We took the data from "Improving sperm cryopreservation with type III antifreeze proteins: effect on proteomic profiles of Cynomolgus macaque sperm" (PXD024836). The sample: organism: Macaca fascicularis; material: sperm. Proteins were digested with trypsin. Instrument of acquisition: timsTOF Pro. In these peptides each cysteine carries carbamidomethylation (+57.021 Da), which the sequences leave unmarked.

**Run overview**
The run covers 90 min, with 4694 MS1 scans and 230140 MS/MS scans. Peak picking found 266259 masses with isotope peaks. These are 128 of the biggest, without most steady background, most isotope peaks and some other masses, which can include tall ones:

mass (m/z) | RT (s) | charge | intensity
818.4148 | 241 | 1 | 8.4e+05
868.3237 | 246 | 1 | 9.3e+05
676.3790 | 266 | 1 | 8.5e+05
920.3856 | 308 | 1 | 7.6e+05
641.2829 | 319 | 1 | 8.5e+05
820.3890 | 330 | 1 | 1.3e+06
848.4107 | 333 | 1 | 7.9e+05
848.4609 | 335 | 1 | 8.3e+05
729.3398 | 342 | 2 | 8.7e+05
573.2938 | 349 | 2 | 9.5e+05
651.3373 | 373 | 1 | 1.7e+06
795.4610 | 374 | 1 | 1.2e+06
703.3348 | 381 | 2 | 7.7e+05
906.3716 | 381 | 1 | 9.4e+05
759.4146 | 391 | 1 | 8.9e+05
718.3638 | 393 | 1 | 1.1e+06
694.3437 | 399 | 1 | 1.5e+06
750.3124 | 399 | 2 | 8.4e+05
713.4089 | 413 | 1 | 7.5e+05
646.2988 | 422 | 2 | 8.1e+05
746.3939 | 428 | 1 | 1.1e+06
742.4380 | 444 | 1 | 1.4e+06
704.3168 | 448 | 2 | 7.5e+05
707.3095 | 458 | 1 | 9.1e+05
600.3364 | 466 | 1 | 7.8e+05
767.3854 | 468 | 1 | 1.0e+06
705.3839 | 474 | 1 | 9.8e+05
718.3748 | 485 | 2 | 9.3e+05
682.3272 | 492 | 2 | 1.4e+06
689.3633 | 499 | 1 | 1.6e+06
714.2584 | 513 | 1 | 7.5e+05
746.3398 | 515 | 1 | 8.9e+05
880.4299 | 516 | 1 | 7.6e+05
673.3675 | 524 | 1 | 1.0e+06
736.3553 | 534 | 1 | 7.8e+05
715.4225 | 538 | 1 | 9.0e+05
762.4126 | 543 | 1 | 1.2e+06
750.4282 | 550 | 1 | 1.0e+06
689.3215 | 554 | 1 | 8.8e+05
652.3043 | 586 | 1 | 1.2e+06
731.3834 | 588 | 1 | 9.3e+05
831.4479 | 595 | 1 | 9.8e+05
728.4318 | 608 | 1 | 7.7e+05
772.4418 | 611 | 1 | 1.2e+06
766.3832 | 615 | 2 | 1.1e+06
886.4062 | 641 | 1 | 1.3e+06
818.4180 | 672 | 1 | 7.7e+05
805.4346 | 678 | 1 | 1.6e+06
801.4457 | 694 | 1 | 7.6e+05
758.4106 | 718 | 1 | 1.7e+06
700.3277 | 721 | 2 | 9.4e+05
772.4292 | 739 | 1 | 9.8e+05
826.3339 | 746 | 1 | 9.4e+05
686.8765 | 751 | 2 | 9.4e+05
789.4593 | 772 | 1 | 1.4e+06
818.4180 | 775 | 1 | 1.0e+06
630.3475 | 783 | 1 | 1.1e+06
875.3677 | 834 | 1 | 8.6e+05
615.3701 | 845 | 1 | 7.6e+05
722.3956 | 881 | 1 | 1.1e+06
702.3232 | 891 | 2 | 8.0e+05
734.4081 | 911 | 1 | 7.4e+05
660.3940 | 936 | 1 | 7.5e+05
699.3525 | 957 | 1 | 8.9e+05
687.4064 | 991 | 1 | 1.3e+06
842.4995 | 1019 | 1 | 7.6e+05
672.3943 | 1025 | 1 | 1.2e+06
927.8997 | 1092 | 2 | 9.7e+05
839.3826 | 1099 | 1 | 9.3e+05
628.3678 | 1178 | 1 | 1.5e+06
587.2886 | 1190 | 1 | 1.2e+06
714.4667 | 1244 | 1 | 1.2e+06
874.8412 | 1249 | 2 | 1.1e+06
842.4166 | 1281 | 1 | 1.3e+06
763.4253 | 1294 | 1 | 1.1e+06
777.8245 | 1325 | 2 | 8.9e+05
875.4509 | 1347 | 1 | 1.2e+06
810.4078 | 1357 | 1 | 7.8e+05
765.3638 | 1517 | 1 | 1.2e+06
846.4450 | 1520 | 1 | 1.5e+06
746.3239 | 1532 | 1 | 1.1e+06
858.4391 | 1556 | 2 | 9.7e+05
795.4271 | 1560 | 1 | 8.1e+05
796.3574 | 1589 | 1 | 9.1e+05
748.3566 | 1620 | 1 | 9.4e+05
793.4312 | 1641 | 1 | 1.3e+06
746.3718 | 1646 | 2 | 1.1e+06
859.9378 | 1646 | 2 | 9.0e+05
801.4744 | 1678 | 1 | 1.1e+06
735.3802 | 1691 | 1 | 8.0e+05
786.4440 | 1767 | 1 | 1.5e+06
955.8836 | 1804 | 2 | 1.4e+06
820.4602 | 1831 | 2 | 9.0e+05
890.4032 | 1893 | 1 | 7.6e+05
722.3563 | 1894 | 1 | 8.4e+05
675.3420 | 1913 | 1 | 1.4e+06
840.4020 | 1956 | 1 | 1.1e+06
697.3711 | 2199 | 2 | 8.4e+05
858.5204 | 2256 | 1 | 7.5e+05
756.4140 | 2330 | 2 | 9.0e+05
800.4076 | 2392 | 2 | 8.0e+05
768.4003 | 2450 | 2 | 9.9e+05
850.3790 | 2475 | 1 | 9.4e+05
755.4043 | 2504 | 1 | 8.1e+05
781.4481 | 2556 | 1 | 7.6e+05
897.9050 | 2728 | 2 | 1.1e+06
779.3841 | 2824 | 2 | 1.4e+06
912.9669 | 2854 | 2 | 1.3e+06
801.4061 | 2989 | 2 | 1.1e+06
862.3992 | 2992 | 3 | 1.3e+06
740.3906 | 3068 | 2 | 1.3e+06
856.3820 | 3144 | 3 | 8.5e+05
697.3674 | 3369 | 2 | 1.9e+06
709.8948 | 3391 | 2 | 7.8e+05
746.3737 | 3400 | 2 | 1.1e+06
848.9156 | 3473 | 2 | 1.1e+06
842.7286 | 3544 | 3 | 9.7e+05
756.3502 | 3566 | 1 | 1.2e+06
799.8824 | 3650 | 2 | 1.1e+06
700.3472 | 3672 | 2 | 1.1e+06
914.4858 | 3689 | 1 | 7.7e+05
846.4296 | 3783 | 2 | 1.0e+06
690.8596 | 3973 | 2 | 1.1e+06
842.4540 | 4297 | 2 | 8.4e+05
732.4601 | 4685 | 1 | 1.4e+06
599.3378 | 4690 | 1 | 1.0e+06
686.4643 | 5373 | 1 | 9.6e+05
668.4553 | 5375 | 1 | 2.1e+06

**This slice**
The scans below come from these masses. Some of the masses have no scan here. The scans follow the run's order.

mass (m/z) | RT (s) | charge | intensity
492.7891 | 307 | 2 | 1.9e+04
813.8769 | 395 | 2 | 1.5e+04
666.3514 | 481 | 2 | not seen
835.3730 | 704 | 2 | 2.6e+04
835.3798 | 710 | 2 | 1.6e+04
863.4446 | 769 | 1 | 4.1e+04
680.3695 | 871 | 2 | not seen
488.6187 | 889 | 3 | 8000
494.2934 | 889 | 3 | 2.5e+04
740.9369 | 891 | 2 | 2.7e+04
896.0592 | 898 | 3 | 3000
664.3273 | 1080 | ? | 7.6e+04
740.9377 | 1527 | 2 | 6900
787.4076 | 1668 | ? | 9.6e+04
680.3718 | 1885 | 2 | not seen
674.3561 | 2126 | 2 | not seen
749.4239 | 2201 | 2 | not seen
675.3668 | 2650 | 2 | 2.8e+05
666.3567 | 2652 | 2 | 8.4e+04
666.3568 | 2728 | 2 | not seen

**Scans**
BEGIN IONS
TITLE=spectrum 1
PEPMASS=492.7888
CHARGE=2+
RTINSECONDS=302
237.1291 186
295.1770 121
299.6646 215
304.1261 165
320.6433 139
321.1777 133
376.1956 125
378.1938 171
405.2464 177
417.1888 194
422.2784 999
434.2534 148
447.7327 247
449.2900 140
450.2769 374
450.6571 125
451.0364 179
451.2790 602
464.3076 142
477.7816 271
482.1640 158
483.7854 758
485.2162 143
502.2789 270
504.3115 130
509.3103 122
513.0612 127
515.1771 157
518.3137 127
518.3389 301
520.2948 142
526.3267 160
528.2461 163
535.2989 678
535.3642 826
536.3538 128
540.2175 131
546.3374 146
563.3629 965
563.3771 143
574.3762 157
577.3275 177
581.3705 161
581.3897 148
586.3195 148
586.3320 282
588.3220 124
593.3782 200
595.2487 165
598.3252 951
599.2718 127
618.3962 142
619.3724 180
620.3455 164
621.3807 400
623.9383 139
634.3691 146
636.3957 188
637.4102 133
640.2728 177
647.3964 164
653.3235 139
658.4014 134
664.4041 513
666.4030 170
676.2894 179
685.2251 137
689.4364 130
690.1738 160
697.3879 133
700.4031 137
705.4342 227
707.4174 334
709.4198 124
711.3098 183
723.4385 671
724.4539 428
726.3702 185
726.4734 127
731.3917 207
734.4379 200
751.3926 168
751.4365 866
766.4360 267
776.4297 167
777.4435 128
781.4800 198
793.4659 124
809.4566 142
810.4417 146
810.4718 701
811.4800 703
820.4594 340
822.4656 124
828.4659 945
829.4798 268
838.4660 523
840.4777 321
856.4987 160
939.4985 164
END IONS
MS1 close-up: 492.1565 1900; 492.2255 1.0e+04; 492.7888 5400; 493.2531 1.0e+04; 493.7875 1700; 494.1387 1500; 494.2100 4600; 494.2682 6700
Putative peptide: RPPVLTSSK [near certain]
Assignments: b2-NH3 (237.13), y3 (321.18), b4 (450.28), prec-H2O 2+ (483.79), y5 (535.30), a5 (535.36), b5-NH3 (546.34), b5 (563.36), y6 (634.37), b6 (664.40), a7 (723.44), b7 (751.44), y8-H2O (810.47), y8-H2O 13C (811.48), b8-H2O (820.46), y8 (828.47), b8 (838.47)

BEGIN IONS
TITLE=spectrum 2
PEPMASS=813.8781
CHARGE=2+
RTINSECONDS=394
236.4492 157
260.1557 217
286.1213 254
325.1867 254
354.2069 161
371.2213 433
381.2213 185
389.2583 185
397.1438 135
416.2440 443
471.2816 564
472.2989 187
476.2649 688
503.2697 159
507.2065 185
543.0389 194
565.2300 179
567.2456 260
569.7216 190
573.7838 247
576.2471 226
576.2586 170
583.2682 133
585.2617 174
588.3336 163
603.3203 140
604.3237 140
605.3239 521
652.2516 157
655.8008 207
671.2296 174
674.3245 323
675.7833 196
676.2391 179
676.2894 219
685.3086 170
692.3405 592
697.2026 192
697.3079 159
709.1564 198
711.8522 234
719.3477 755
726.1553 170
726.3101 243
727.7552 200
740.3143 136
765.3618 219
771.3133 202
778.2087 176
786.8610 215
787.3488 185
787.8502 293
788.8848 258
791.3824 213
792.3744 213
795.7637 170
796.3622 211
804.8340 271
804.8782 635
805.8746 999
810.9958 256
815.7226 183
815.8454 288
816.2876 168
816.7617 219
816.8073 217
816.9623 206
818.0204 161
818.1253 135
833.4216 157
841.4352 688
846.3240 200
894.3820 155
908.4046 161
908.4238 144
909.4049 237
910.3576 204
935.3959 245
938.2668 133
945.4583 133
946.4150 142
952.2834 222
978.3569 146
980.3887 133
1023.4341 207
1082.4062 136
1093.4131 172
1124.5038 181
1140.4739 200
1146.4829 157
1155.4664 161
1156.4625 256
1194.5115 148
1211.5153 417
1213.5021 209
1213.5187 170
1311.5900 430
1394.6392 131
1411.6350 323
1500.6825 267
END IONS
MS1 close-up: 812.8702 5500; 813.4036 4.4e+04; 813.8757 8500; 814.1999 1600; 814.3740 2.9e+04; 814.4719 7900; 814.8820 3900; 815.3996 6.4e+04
Putative peptide: KSTVSTDSESELESK [near certain]
Assignments: b4 (416.24), y4 (476.26), b5 (503.27), b11-H2O 2+ (567.25), b11 2+ (576.26), b6 (604.32), y5 (605.32), y12 2+ (655.80), y6-H2O (674.32), y6 (692.34), b13 2+ (697.31), b7 (719.35), prec-H2O 2+ (804.88), y8 (908.42), y9 (1023.43), y10 (1124.50), y11-NH3 (1194.51), y11 (1211.52), y13-NH3 (1394.64), y13 (1411.64)

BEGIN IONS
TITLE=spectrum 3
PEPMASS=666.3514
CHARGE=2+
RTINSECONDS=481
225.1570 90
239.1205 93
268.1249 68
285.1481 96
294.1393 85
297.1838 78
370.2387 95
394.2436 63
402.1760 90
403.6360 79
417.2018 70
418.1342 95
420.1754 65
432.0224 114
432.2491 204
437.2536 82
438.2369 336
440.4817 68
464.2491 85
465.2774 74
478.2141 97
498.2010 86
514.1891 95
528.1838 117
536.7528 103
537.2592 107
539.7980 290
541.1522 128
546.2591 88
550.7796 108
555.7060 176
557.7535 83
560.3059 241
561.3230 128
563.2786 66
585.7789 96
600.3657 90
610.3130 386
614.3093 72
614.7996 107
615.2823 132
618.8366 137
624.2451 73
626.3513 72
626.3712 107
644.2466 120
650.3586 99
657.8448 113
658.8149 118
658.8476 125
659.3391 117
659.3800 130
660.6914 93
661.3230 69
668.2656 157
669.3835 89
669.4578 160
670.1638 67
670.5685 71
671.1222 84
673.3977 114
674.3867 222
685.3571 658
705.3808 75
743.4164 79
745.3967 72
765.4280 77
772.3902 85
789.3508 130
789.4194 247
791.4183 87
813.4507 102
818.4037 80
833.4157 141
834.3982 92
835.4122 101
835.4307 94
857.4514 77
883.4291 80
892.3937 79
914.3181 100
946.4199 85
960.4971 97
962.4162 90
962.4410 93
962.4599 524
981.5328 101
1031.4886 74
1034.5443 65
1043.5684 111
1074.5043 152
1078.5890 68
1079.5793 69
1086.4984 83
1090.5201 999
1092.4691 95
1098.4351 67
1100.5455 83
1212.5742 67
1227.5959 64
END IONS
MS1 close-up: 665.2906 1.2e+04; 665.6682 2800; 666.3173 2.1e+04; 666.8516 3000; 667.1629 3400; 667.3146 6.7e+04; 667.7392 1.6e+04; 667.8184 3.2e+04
Putative peptide: LKQECLQVTGR [near certain]
Assignments: b2-NH3 (225.16), b3 (370.24), internal CLQ (402.18), internal QEC (418.13), y4 (432.25), y9-H2O 2+ (536.75), y9-H2O 2+ 13C (537.26), b9 2+ (550.78), y5 (560.31), b6 (772.39), y7 (833.42), y8 (962.46), y9 (1090.52)

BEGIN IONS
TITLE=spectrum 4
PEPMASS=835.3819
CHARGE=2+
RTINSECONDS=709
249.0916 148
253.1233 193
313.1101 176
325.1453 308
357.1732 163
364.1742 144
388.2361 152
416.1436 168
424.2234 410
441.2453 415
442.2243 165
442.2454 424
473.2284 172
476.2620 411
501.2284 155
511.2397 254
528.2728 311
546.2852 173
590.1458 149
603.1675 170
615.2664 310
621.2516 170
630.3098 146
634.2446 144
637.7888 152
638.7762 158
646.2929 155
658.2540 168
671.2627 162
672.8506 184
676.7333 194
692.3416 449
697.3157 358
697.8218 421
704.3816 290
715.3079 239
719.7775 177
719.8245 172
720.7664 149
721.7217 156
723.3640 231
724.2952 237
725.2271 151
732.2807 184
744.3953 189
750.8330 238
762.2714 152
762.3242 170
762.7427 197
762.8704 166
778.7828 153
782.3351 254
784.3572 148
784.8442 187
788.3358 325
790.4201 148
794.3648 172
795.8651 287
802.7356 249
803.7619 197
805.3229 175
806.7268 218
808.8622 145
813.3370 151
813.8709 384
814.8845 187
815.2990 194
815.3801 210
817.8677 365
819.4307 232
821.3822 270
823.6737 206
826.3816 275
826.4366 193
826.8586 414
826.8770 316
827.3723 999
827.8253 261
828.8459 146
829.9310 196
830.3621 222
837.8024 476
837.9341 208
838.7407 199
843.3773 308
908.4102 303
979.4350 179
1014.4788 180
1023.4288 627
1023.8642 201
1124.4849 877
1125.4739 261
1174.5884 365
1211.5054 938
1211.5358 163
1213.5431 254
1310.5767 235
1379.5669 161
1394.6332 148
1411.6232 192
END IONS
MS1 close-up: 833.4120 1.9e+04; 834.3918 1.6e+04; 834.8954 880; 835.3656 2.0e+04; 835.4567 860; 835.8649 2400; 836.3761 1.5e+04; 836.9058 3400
Against scan 2, this peptide measures about 43.01 Da heavier. Recurring here: that scan's y4, y6, y8, y9, y10, y11 and y13. Shifted by that mass: scan 2's b5 to 546.29.
Putative peptide: K(+43.01)STVSTDSESELESK [very likely]
Assignments: b4-H2O (441.25), b4-NH3 (442.22), y4 (476.26), b5-H2O (528.27), b5 (546.29), b6-NH3 (630.31), y6 (692.34), y13-H2O 2+ (697.32), y13-NH3 2+ (697.82), b14 2+ (762.32), y7 (821.38), prec-H2O 2+ (826.38), prec-NH3 2+ (826.88), y8 (908.41), y9 (1023.43), y10 (1124.48), y11 (1211.54), y12 (1310.58), y13-NH3 (1394.63), y13 (1411.62)

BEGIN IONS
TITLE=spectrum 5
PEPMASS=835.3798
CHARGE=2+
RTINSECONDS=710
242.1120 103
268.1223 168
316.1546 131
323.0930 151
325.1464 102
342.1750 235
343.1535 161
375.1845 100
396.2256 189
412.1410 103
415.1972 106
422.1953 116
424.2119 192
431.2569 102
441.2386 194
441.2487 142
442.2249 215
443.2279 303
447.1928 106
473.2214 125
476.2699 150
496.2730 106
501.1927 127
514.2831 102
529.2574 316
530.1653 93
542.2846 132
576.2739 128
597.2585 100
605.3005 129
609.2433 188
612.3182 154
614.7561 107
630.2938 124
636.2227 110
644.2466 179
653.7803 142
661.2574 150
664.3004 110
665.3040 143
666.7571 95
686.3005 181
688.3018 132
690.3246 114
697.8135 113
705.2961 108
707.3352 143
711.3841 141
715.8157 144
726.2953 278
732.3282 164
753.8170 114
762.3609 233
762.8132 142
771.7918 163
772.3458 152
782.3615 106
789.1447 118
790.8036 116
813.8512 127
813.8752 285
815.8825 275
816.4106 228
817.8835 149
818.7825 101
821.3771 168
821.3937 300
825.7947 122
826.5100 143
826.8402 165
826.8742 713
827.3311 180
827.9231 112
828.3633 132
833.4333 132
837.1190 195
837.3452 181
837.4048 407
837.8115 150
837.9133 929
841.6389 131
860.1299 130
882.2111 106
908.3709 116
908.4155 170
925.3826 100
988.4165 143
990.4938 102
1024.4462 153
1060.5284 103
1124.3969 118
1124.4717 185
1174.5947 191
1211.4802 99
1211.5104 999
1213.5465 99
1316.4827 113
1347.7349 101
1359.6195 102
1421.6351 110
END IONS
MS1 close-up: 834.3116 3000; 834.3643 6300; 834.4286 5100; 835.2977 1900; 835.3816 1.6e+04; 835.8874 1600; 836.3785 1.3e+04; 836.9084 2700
Putative peptide: K(+43.01)STVSTDSESELESK [long shot]
Assignments: b2-NH3 (242.11), b3-H2O (342.18), internal STVS (375.18), b4-H2O (441.25), b4-NH3 (442.22), y4 (476.27), b5-NH3 (529.26), y11-H2O 2+ (597.26), y13-NH3 2+ (697.81), b14-NH3 2+ (753.82), b7 (762.36), y7 (821.39), prec-NH3 2+ (826.87), y8 (908.42), y11 (1211.51)

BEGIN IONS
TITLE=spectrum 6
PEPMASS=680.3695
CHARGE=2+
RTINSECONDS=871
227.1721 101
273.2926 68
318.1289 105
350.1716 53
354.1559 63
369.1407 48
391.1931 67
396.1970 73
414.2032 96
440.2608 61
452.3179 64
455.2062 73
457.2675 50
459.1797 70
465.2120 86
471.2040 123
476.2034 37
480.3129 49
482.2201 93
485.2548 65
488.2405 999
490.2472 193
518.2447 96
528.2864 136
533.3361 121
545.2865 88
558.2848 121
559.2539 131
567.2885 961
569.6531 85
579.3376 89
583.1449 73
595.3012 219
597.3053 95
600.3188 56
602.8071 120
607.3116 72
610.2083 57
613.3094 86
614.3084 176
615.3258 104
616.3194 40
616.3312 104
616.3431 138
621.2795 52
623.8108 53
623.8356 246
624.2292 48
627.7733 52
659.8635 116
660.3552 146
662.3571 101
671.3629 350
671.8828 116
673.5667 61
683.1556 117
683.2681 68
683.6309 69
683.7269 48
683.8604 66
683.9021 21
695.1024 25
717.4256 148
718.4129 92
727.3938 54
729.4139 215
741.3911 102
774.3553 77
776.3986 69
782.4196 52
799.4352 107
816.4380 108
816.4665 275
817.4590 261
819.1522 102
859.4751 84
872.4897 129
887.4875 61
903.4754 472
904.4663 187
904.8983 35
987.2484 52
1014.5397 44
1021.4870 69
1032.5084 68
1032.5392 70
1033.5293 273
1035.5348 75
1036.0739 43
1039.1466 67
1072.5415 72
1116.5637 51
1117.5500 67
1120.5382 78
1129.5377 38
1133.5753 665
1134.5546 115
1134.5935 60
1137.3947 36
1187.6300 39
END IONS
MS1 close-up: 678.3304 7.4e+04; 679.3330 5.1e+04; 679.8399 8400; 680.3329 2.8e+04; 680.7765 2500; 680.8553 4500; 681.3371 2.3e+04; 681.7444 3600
Putative peptide: LLTESSLKPTDR [near certain]
Assignments: b2 (227.17), internal TES (318.13), y3 (391.19), b4 (457.27), y4 (488.24), y10-H2O 2+ (558.28), y10 2+ (567.29), b6-H2O (613.31), y11-NH3 2+ (615.33), y5 (616.34), y11 2+ (623.84), prec-H2O 2+ (671.36), y6 (729.41), y7-NH3 (799.44), y7 (816.47), y8 (903.48), y9-H2O (1014.54), y9 (1032.54), y10-NH3 (1116.56), y10 (1133.58)

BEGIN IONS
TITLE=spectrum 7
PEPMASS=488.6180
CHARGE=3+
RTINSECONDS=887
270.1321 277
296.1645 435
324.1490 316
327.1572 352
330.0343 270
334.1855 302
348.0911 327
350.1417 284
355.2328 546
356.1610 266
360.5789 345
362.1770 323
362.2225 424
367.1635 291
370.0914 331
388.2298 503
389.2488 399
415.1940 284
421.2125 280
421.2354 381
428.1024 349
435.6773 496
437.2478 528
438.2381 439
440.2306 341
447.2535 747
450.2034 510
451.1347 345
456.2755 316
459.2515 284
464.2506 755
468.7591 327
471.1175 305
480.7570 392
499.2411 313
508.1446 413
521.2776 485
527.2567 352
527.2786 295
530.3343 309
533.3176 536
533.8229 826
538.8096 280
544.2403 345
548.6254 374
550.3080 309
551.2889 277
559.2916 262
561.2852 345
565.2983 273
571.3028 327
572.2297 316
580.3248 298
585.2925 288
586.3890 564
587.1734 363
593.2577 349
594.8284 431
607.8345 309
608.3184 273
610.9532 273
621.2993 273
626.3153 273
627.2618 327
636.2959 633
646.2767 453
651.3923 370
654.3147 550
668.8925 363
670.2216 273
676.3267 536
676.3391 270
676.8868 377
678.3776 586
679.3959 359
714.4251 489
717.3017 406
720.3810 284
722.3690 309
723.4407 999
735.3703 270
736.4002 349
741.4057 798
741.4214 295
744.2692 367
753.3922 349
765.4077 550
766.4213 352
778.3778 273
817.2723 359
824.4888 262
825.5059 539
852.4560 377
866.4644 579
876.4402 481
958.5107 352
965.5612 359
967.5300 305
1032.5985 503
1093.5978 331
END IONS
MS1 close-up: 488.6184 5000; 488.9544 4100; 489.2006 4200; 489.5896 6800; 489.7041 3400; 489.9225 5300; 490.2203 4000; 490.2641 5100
Putative peptide: unknown

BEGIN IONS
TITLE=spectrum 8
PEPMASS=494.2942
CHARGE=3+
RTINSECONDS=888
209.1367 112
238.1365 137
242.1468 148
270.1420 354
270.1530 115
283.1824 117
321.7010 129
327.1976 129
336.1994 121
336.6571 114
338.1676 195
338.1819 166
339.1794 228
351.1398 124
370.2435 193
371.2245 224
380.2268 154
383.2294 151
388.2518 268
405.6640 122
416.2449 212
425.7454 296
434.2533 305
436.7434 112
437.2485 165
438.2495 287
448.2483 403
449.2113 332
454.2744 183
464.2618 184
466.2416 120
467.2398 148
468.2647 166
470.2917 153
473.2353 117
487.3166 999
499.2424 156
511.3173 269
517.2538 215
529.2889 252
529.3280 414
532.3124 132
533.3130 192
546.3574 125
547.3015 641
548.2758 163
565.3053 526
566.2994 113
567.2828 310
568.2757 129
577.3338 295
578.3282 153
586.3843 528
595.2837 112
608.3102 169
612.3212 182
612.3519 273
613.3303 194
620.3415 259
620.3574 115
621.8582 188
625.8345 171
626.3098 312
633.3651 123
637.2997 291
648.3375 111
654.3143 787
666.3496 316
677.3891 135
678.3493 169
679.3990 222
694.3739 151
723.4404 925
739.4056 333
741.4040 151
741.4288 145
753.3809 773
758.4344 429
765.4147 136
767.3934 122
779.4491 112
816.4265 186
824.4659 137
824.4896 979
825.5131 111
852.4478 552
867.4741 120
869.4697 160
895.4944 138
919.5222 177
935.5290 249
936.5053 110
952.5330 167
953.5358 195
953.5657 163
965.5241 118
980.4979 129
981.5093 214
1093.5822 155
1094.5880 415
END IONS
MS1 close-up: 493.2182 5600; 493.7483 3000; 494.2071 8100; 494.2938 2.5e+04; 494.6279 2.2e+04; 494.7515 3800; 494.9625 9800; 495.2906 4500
Putative peptide: KLSSLQTHVVQLK [near certain]
Assignments: internal VVQ (327.20), internal HVV (336.20), y3-H2O (370.24), y3-NH3 (371.22), y3 (388.25), b4 (416.24), internal THVV (437.25), b8 2+ (448.25), y8-NH3 2+ (468.26), y4-NH3 (470.29), y4 (487.32), b5-H2O (511.32), b5 (529.33), y9 2+ (533.31), y5 (586.38), y11 2+ (620.36), y6 (723.44), b7-NH3 (741.40), b7 (758.43), y7 (824.49), b8 (895.49), y8-NH3 (935.53), y8 (952.53), y8 13C (953.54)

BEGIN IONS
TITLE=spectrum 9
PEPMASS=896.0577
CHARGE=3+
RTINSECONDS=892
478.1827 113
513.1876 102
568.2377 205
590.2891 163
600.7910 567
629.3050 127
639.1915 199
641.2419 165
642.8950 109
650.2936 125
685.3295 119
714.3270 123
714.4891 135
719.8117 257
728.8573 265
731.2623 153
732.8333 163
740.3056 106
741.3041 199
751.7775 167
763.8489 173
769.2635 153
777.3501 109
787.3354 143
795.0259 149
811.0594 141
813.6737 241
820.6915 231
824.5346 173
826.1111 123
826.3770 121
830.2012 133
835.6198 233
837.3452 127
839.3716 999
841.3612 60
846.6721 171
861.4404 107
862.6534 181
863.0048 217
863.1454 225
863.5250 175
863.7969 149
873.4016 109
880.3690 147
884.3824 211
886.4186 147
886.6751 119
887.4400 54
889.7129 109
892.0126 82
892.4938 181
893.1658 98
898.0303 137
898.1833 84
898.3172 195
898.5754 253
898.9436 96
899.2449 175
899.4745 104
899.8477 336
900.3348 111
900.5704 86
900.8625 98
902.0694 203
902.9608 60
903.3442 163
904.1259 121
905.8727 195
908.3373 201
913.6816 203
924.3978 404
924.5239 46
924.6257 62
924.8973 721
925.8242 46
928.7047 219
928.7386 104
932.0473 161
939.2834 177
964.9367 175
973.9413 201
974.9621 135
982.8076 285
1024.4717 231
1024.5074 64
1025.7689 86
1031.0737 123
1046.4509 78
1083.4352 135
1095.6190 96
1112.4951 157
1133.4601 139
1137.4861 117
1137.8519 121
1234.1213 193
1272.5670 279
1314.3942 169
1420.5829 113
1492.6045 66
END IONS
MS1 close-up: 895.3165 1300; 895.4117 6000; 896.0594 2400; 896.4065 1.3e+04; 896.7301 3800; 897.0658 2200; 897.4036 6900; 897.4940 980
Putative peptide: SQCHQVVPPQSSFASCVHGQCGTK [very likely]
Assignments: b4 (513.19), b5 (641.24), y6 (650.29), y13 2+ (719.81), b13-H2O 2+ (732.83), b6 (740.31), b14 2+ (777.35), y7 (787.34), b7 (839.37), y8 (886.42), y17 2+ (924.40), y17 2+ 13C (924.90), y18-H2O 2+ (964.94), y18 2+ (973.94), y9 (1046.45), y10 (1133.46), y13-H2O (1420.58)

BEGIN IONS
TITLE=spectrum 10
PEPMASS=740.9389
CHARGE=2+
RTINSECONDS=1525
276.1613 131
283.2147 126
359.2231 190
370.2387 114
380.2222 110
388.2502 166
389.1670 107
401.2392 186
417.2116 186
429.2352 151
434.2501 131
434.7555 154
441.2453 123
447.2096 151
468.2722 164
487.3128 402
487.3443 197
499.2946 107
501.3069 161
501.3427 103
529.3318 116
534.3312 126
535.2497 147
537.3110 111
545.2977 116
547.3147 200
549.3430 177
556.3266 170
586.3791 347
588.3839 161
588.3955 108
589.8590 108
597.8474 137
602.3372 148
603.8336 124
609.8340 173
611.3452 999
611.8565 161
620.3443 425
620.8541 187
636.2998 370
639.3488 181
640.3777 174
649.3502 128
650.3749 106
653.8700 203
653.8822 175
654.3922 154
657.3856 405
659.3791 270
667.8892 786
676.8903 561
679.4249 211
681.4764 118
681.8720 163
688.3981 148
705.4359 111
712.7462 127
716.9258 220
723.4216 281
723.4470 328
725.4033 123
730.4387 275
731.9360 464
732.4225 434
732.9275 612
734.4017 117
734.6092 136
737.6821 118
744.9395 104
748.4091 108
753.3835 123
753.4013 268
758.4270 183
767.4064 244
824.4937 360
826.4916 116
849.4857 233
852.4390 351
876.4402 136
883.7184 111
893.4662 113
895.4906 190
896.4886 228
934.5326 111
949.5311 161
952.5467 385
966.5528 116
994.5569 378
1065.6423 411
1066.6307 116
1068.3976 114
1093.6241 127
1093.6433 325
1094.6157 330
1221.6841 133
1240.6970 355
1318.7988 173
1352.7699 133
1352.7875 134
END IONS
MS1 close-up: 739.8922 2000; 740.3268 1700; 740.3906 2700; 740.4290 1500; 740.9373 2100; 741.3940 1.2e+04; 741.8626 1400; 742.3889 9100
Same neutral mass as scan 8, in a different charge state, but 11 min later. The peaks in common include scan 8's b8, y3, y4, y5, y6, y7, y8 and y11 2+.
Putative peptide: KLSSLQTHVVQLK [near certain]
Assignments: y3-H2O (370.24), y3 (388.25), y8-NH3 2+ (468.27), y4 (487.31), b5 (529.33), b10 2+ (547.31), y5 (586.38), b11-H2O 2+ (602.34), b11 2+ (611.35), y11 2+ (620.34), b6 (657.39), b12-NH3 2+ (659.38), b12 2+ (667.89), y12 2+ (676.89), y6 (723.45), a7 (730.44), prec-H2O 2+ (731.94), prec-NH3 2+ (732.42), prec-NH3 2+ 13C (732.93), b7 (758.43), y7 (824.49), b8 (895.49), y8-H2O (934.53), y8 (952.55), b9 (994.56), y9 (1065.64), b10 (1093.64), b11 (1221.68), y12 (1352.79)

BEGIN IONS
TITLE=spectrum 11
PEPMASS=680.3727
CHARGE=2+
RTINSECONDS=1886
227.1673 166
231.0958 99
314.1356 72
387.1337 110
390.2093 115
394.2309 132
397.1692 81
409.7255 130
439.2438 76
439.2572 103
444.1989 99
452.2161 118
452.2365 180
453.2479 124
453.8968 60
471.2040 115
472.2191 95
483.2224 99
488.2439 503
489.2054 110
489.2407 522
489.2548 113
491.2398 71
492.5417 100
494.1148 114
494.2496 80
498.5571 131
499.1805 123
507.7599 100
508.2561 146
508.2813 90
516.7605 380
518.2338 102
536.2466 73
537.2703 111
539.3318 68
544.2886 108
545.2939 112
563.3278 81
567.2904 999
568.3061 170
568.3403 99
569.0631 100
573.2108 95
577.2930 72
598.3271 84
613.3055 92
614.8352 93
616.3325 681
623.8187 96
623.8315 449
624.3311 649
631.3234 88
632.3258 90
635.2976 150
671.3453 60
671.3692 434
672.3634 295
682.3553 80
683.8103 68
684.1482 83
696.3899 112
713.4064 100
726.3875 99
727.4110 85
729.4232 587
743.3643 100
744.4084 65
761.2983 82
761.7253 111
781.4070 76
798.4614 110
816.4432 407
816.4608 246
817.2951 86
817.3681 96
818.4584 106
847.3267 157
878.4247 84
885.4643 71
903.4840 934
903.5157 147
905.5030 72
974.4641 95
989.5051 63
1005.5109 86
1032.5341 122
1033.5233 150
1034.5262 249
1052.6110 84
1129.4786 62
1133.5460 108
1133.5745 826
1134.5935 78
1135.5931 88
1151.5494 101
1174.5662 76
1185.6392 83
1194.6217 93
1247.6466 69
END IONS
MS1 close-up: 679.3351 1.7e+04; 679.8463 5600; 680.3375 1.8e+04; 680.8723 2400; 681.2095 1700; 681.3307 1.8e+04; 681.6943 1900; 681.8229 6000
The same precursor as scan 6, but 17 min later. Recurring here: scan 6's y5, y6, y7, y8, y9, y10, y10 2+ and y11 2+.
Putative peptide: LLTESSLKPTDR [near certain]
Assignments: internal TE (231.10), internal PTD (314.14), b4-H2O (439.26), y4 (488.24), y9-H2O 2+ (507.76), y9-NH3 2+ (508.26), y9 2+ (516.76), b5 (544.29), y10 2+ (567.29), y5-H2O (598.33), b6-H2O (613.31), y11-H2O 2+ (614.84), y5 (616.33), y11 2+ (623.83), y11 2+ 13C (624.33), b6 (631.32), prec-H2O 2+ (671.37), b7-H2O (726.39), y6 (729.42), b7 (744.41), y7 (816.46), y8-H2O (885.46), y8 (903.48), y9 (1032.53), b10-H2O (1052.61), y10 (1133.57), b11 (1185.64)

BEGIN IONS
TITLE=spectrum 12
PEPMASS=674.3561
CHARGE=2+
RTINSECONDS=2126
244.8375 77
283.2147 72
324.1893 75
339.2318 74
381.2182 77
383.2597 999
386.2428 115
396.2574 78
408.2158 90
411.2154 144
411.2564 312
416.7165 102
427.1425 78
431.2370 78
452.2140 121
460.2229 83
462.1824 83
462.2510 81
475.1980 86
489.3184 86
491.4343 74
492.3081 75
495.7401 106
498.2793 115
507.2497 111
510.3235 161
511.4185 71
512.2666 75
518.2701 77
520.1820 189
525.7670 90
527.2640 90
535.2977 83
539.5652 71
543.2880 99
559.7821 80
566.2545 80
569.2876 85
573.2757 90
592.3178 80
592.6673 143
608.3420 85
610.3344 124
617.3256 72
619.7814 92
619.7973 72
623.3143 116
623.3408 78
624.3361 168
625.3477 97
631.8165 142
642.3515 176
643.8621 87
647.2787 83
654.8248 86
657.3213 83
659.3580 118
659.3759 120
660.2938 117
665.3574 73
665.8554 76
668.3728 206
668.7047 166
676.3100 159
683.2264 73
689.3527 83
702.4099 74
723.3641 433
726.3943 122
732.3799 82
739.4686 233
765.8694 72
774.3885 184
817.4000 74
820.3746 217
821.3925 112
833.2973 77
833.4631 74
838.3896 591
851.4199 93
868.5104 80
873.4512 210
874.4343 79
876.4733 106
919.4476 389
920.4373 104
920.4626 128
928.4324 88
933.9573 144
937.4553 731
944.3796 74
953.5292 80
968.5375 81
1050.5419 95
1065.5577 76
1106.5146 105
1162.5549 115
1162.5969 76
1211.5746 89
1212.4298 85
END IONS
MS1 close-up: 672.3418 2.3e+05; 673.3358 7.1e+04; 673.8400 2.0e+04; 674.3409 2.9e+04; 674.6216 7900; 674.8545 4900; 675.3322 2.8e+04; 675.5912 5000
Putative peptide: T(-18.01)LTIVDTGIGM(+15.99)TK [long shot]; alternatively T(-18.01)LTLVDTGIGM(+15.99)TK [long shot]; alternatively TLT(-18.01)IVDTGIGM(+15.99)TK [long shot]
Assignments, assuming the first: a4 (383.26), b4 (411.26), y4 (452.21), y9-H2O 2+ (460.22), b5-H2O (492.31), b5 (510.32), y10 2+ (525.77), b6 (625.35), prec-H2O 2+ (665.36), prec-H2O 2+ 13C (665.86), y7 (723.36), b7 (726.39), y8-CH4SO (774.39), y8-H2O (820.37), y8 (838.39), y9-H2O (919.45), y9-NH3 (920.44), y9 (937.46), b10 (953.53), y10 (1050.54)

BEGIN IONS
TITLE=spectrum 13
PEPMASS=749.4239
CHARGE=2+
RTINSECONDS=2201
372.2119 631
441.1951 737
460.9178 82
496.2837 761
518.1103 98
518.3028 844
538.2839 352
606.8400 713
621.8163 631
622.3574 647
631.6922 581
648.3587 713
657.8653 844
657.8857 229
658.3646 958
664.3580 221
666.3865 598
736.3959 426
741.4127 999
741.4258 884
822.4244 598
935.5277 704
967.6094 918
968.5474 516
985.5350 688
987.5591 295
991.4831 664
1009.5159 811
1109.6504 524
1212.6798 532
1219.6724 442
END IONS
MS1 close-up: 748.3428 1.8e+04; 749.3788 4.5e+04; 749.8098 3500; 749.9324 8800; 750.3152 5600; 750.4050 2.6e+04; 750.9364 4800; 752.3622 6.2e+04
Putative peptide: no peptide assigned

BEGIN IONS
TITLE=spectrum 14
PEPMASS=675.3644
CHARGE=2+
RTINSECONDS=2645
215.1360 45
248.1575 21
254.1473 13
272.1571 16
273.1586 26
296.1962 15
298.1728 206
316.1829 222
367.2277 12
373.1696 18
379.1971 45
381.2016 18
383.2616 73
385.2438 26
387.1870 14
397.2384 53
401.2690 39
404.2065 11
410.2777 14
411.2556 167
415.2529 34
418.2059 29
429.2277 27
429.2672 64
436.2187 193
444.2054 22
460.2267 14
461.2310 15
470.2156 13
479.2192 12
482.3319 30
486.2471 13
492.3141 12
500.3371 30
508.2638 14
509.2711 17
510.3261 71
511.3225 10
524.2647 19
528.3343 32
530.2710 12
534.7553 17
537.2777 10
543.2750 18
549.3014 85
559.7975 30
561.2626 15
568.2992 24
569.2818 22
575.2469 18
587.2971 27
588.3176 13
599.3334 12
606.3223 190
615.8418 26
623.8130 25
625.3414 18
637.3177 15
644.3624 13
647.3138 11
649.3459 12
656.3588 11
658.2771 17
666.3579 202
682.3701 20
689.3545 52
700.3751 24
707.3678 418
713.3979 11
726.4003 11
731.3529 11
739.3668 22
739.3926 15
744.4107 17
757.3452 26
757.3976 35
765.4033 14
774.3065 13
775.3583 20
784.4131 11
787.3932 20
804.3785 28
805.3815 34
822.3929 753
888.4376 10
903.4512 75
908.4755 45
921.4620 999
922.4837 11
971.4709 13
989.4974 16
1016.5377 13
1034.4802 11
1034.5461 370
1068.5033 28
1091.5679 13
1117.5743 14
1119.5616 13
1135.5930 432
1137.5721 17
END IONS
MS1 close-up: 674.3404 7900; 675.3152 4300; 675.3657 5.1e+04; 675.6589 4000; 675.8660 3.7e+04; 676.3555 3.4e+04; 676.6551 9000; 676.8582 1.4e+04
Putative peptide: TLTIVDTGIGMTK [toss-up]; alternatively TLTLVDTGIGMTK [toss-up]
Assignments, assuming the first: b2 (215.14), y2 (248.16), internal TGI-H2O (254.15), internal TGI (272.16), b3-H2O (298.17), b3 (316.18), internal VDTG (373.17), y3 (379.20), a4 (401.27), b4-H2O (411.26), y4-H2O (418.21), internal TIVD (429.23), b4 (429.27), y4 (436.22), y9 2+ (461.23), a5 (500.34), b5-H2O (510.33), b5 (528.33), y5 (549.30), y11 2+ (568.30), y6-H2O (588.32), y6 (606.32), y12-H2O 2+ (615.84), prec-H2O 2+ (666.36), y7-H2O (689.35), y7 (707.37), b7-H2O (726.40), b7 (744.41), y8-H2O (804.38), y8 (822.39), y9-H2O (903.45), y9 (921.46), y10-H2O (1016.54), y10 (1034.55), y11-H2O (1117.57), y11 (1135.59)

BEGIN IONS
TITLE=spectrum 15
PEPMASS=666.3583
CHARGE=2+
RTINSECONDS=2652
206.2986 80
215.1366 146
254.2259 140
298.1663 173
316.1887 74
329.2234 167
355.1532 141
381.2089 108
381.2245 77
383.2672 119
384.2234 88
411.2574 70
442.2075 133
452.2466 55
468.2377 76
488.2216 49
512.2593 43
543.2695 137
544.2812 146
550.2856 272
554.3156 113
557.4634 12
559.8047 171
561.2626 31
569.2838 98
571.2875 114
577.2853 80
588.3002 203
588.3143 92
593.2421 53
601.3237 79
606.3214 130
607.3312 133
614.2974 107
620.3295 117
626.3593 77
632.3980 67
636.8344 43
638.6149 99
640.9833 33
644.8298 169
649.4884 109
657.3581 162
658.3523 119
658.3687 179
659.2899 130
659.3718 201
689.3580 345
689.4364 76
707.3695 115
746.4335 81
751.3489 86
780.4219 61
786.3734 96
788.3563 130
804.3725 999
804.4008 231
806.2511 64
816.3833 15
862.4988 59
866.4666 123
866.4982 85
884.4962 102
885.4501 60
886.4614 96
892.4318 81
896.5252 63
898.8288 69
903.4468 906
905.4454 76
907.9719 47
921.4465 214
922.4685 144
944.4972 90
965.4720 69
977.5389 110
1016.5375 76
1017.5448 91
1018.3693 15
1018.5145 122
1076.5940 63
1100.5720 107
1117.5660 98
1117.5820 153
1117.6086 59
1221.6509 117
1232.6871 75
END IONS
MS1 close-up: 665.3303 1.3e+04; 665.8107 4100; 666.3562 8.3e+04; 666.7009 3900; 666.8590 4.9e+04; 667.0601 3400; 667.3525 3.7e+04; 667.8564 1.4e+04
Putative peptide: TLTIVDT(-18.01)GIGMTK [long shot]; alternatively TLTLVDT(-18.01)GIGMTK [long shot]; alternatively TLTIVD(-18.01)TGIGMTK [long shot]; alternatively TLTIVDTGIGMT(-18.01)K [long shot]
Assignments, assuming the first: b2 (215.14), b3 (316.19), b4-H2O (411.26), y11-H2O 2+ (550.29), y6-H2O (588.31), y6 (606.32), y12-NH3 2+ (607.33), prec-H2O 2+ (657.36), y7 (689.36), y8-H2O (786.37), y8 (804.37), y9-H2O (885.45), y9 (903.45), y10 (1016.54), y10 13C (1017.54), y11-NH3 (1100.57), y11 (1117.58)

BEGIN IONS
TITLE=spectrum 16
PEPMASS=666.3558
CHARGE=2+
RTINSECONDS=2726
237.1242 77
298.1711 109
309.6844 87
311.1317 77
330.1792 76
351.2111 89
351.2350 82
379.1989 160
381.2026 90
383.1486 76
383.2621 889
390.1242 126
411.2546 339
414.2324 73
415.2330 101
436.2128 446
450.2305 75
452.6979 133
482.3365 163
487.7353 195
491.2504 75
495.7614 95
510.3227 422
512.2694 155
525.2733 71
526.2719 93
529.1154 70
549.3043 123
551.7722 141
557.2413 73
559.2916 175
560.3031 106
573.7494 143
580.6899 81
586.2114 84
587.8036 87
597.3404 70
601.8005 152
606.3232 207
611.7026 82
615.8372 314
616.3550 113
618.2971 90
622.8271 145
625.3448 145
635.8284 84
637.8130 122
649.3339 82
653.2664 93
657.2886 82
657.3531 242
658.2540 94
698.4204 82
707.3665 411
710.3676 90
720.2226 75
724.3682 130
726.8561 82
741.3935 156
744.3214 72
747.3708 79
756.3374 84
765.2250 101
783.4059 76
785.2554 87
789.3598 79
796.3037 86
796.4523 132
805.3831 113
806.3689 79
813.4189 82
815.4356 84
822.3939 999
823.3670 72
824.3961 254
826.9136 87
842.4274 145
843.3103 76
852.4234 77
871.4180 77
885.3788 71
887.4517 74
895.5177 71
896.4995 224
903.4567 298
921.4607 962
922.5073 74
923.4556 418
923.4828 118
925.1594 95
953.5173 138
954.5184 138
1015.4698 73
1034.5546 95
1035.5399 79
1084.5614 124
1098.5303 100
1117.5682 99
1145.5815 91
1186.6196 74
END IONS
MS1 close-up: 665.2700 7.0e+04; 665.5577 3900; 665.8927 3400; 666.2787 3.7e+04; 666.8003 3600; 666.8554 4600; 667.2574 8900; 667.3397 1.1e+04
Putative peptide: TLT(-18.01)IVDTGIGMTK [likely]
Assignments: b3 (298.17), y3 (379.20), a4 (383.26), b4 (411.25), y4 (436.21), b5 (510.32), y5 (549.30), y11 2+ (559.29), y6 (606.32), y12 2+ (615.84), b6 (625.34), prec-H2O 2+ (657.35), y7 (707.37), b8 (783.41), y8 (822.39), b9 (896.50), y9-H2O (903.46), y9 (921.46), b10 (953.52), b10 13C (954.52), y10 (1034.55), b11 (1084.56), y11 (1117.57)

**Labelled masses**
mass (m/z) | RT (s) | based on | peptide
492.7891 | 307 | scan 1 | RPPVLTSSK
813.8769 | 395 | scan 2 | KSTVSTDSESELESK
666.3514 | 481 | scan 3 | LKQECLQVTGR
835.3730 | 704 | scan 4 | K(+43.01)STVSTDSESELESK
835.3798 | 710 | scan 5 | K(+43.01)STVSTDSESELESK (only a guess)
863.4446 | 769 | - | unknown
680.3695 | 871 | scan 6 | LLTESSLKPTDR
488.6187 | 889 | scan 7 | unknown
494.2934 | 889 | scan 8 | KLSSLQTHVVQLK
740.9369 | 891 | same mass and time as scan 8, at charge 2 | KLSSLQTHVVQLK
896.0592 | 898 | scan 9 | SQCHQVVPPQSSFASCVHGQCGTK
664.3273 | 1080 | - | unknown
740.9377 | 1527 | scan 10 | KLSSLQTHVVQLK
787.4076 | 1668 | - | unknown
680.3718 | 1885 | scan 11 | LLTESSLKPTDR
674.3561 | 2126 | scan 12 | T(-18.01)LTIVDTGIGM(+15.99)TK (site uncertain)
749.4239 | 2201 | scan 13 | unknown
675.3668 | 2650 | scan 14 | TLTIVDTGIGMTK (I or L uncertain)
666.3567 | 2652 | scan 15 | TLTIVDT(-18.01)GIGMTK (site uncertain)
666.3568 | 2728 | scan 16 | TLT(-18.01)IVDTGIGMTK (uncertain)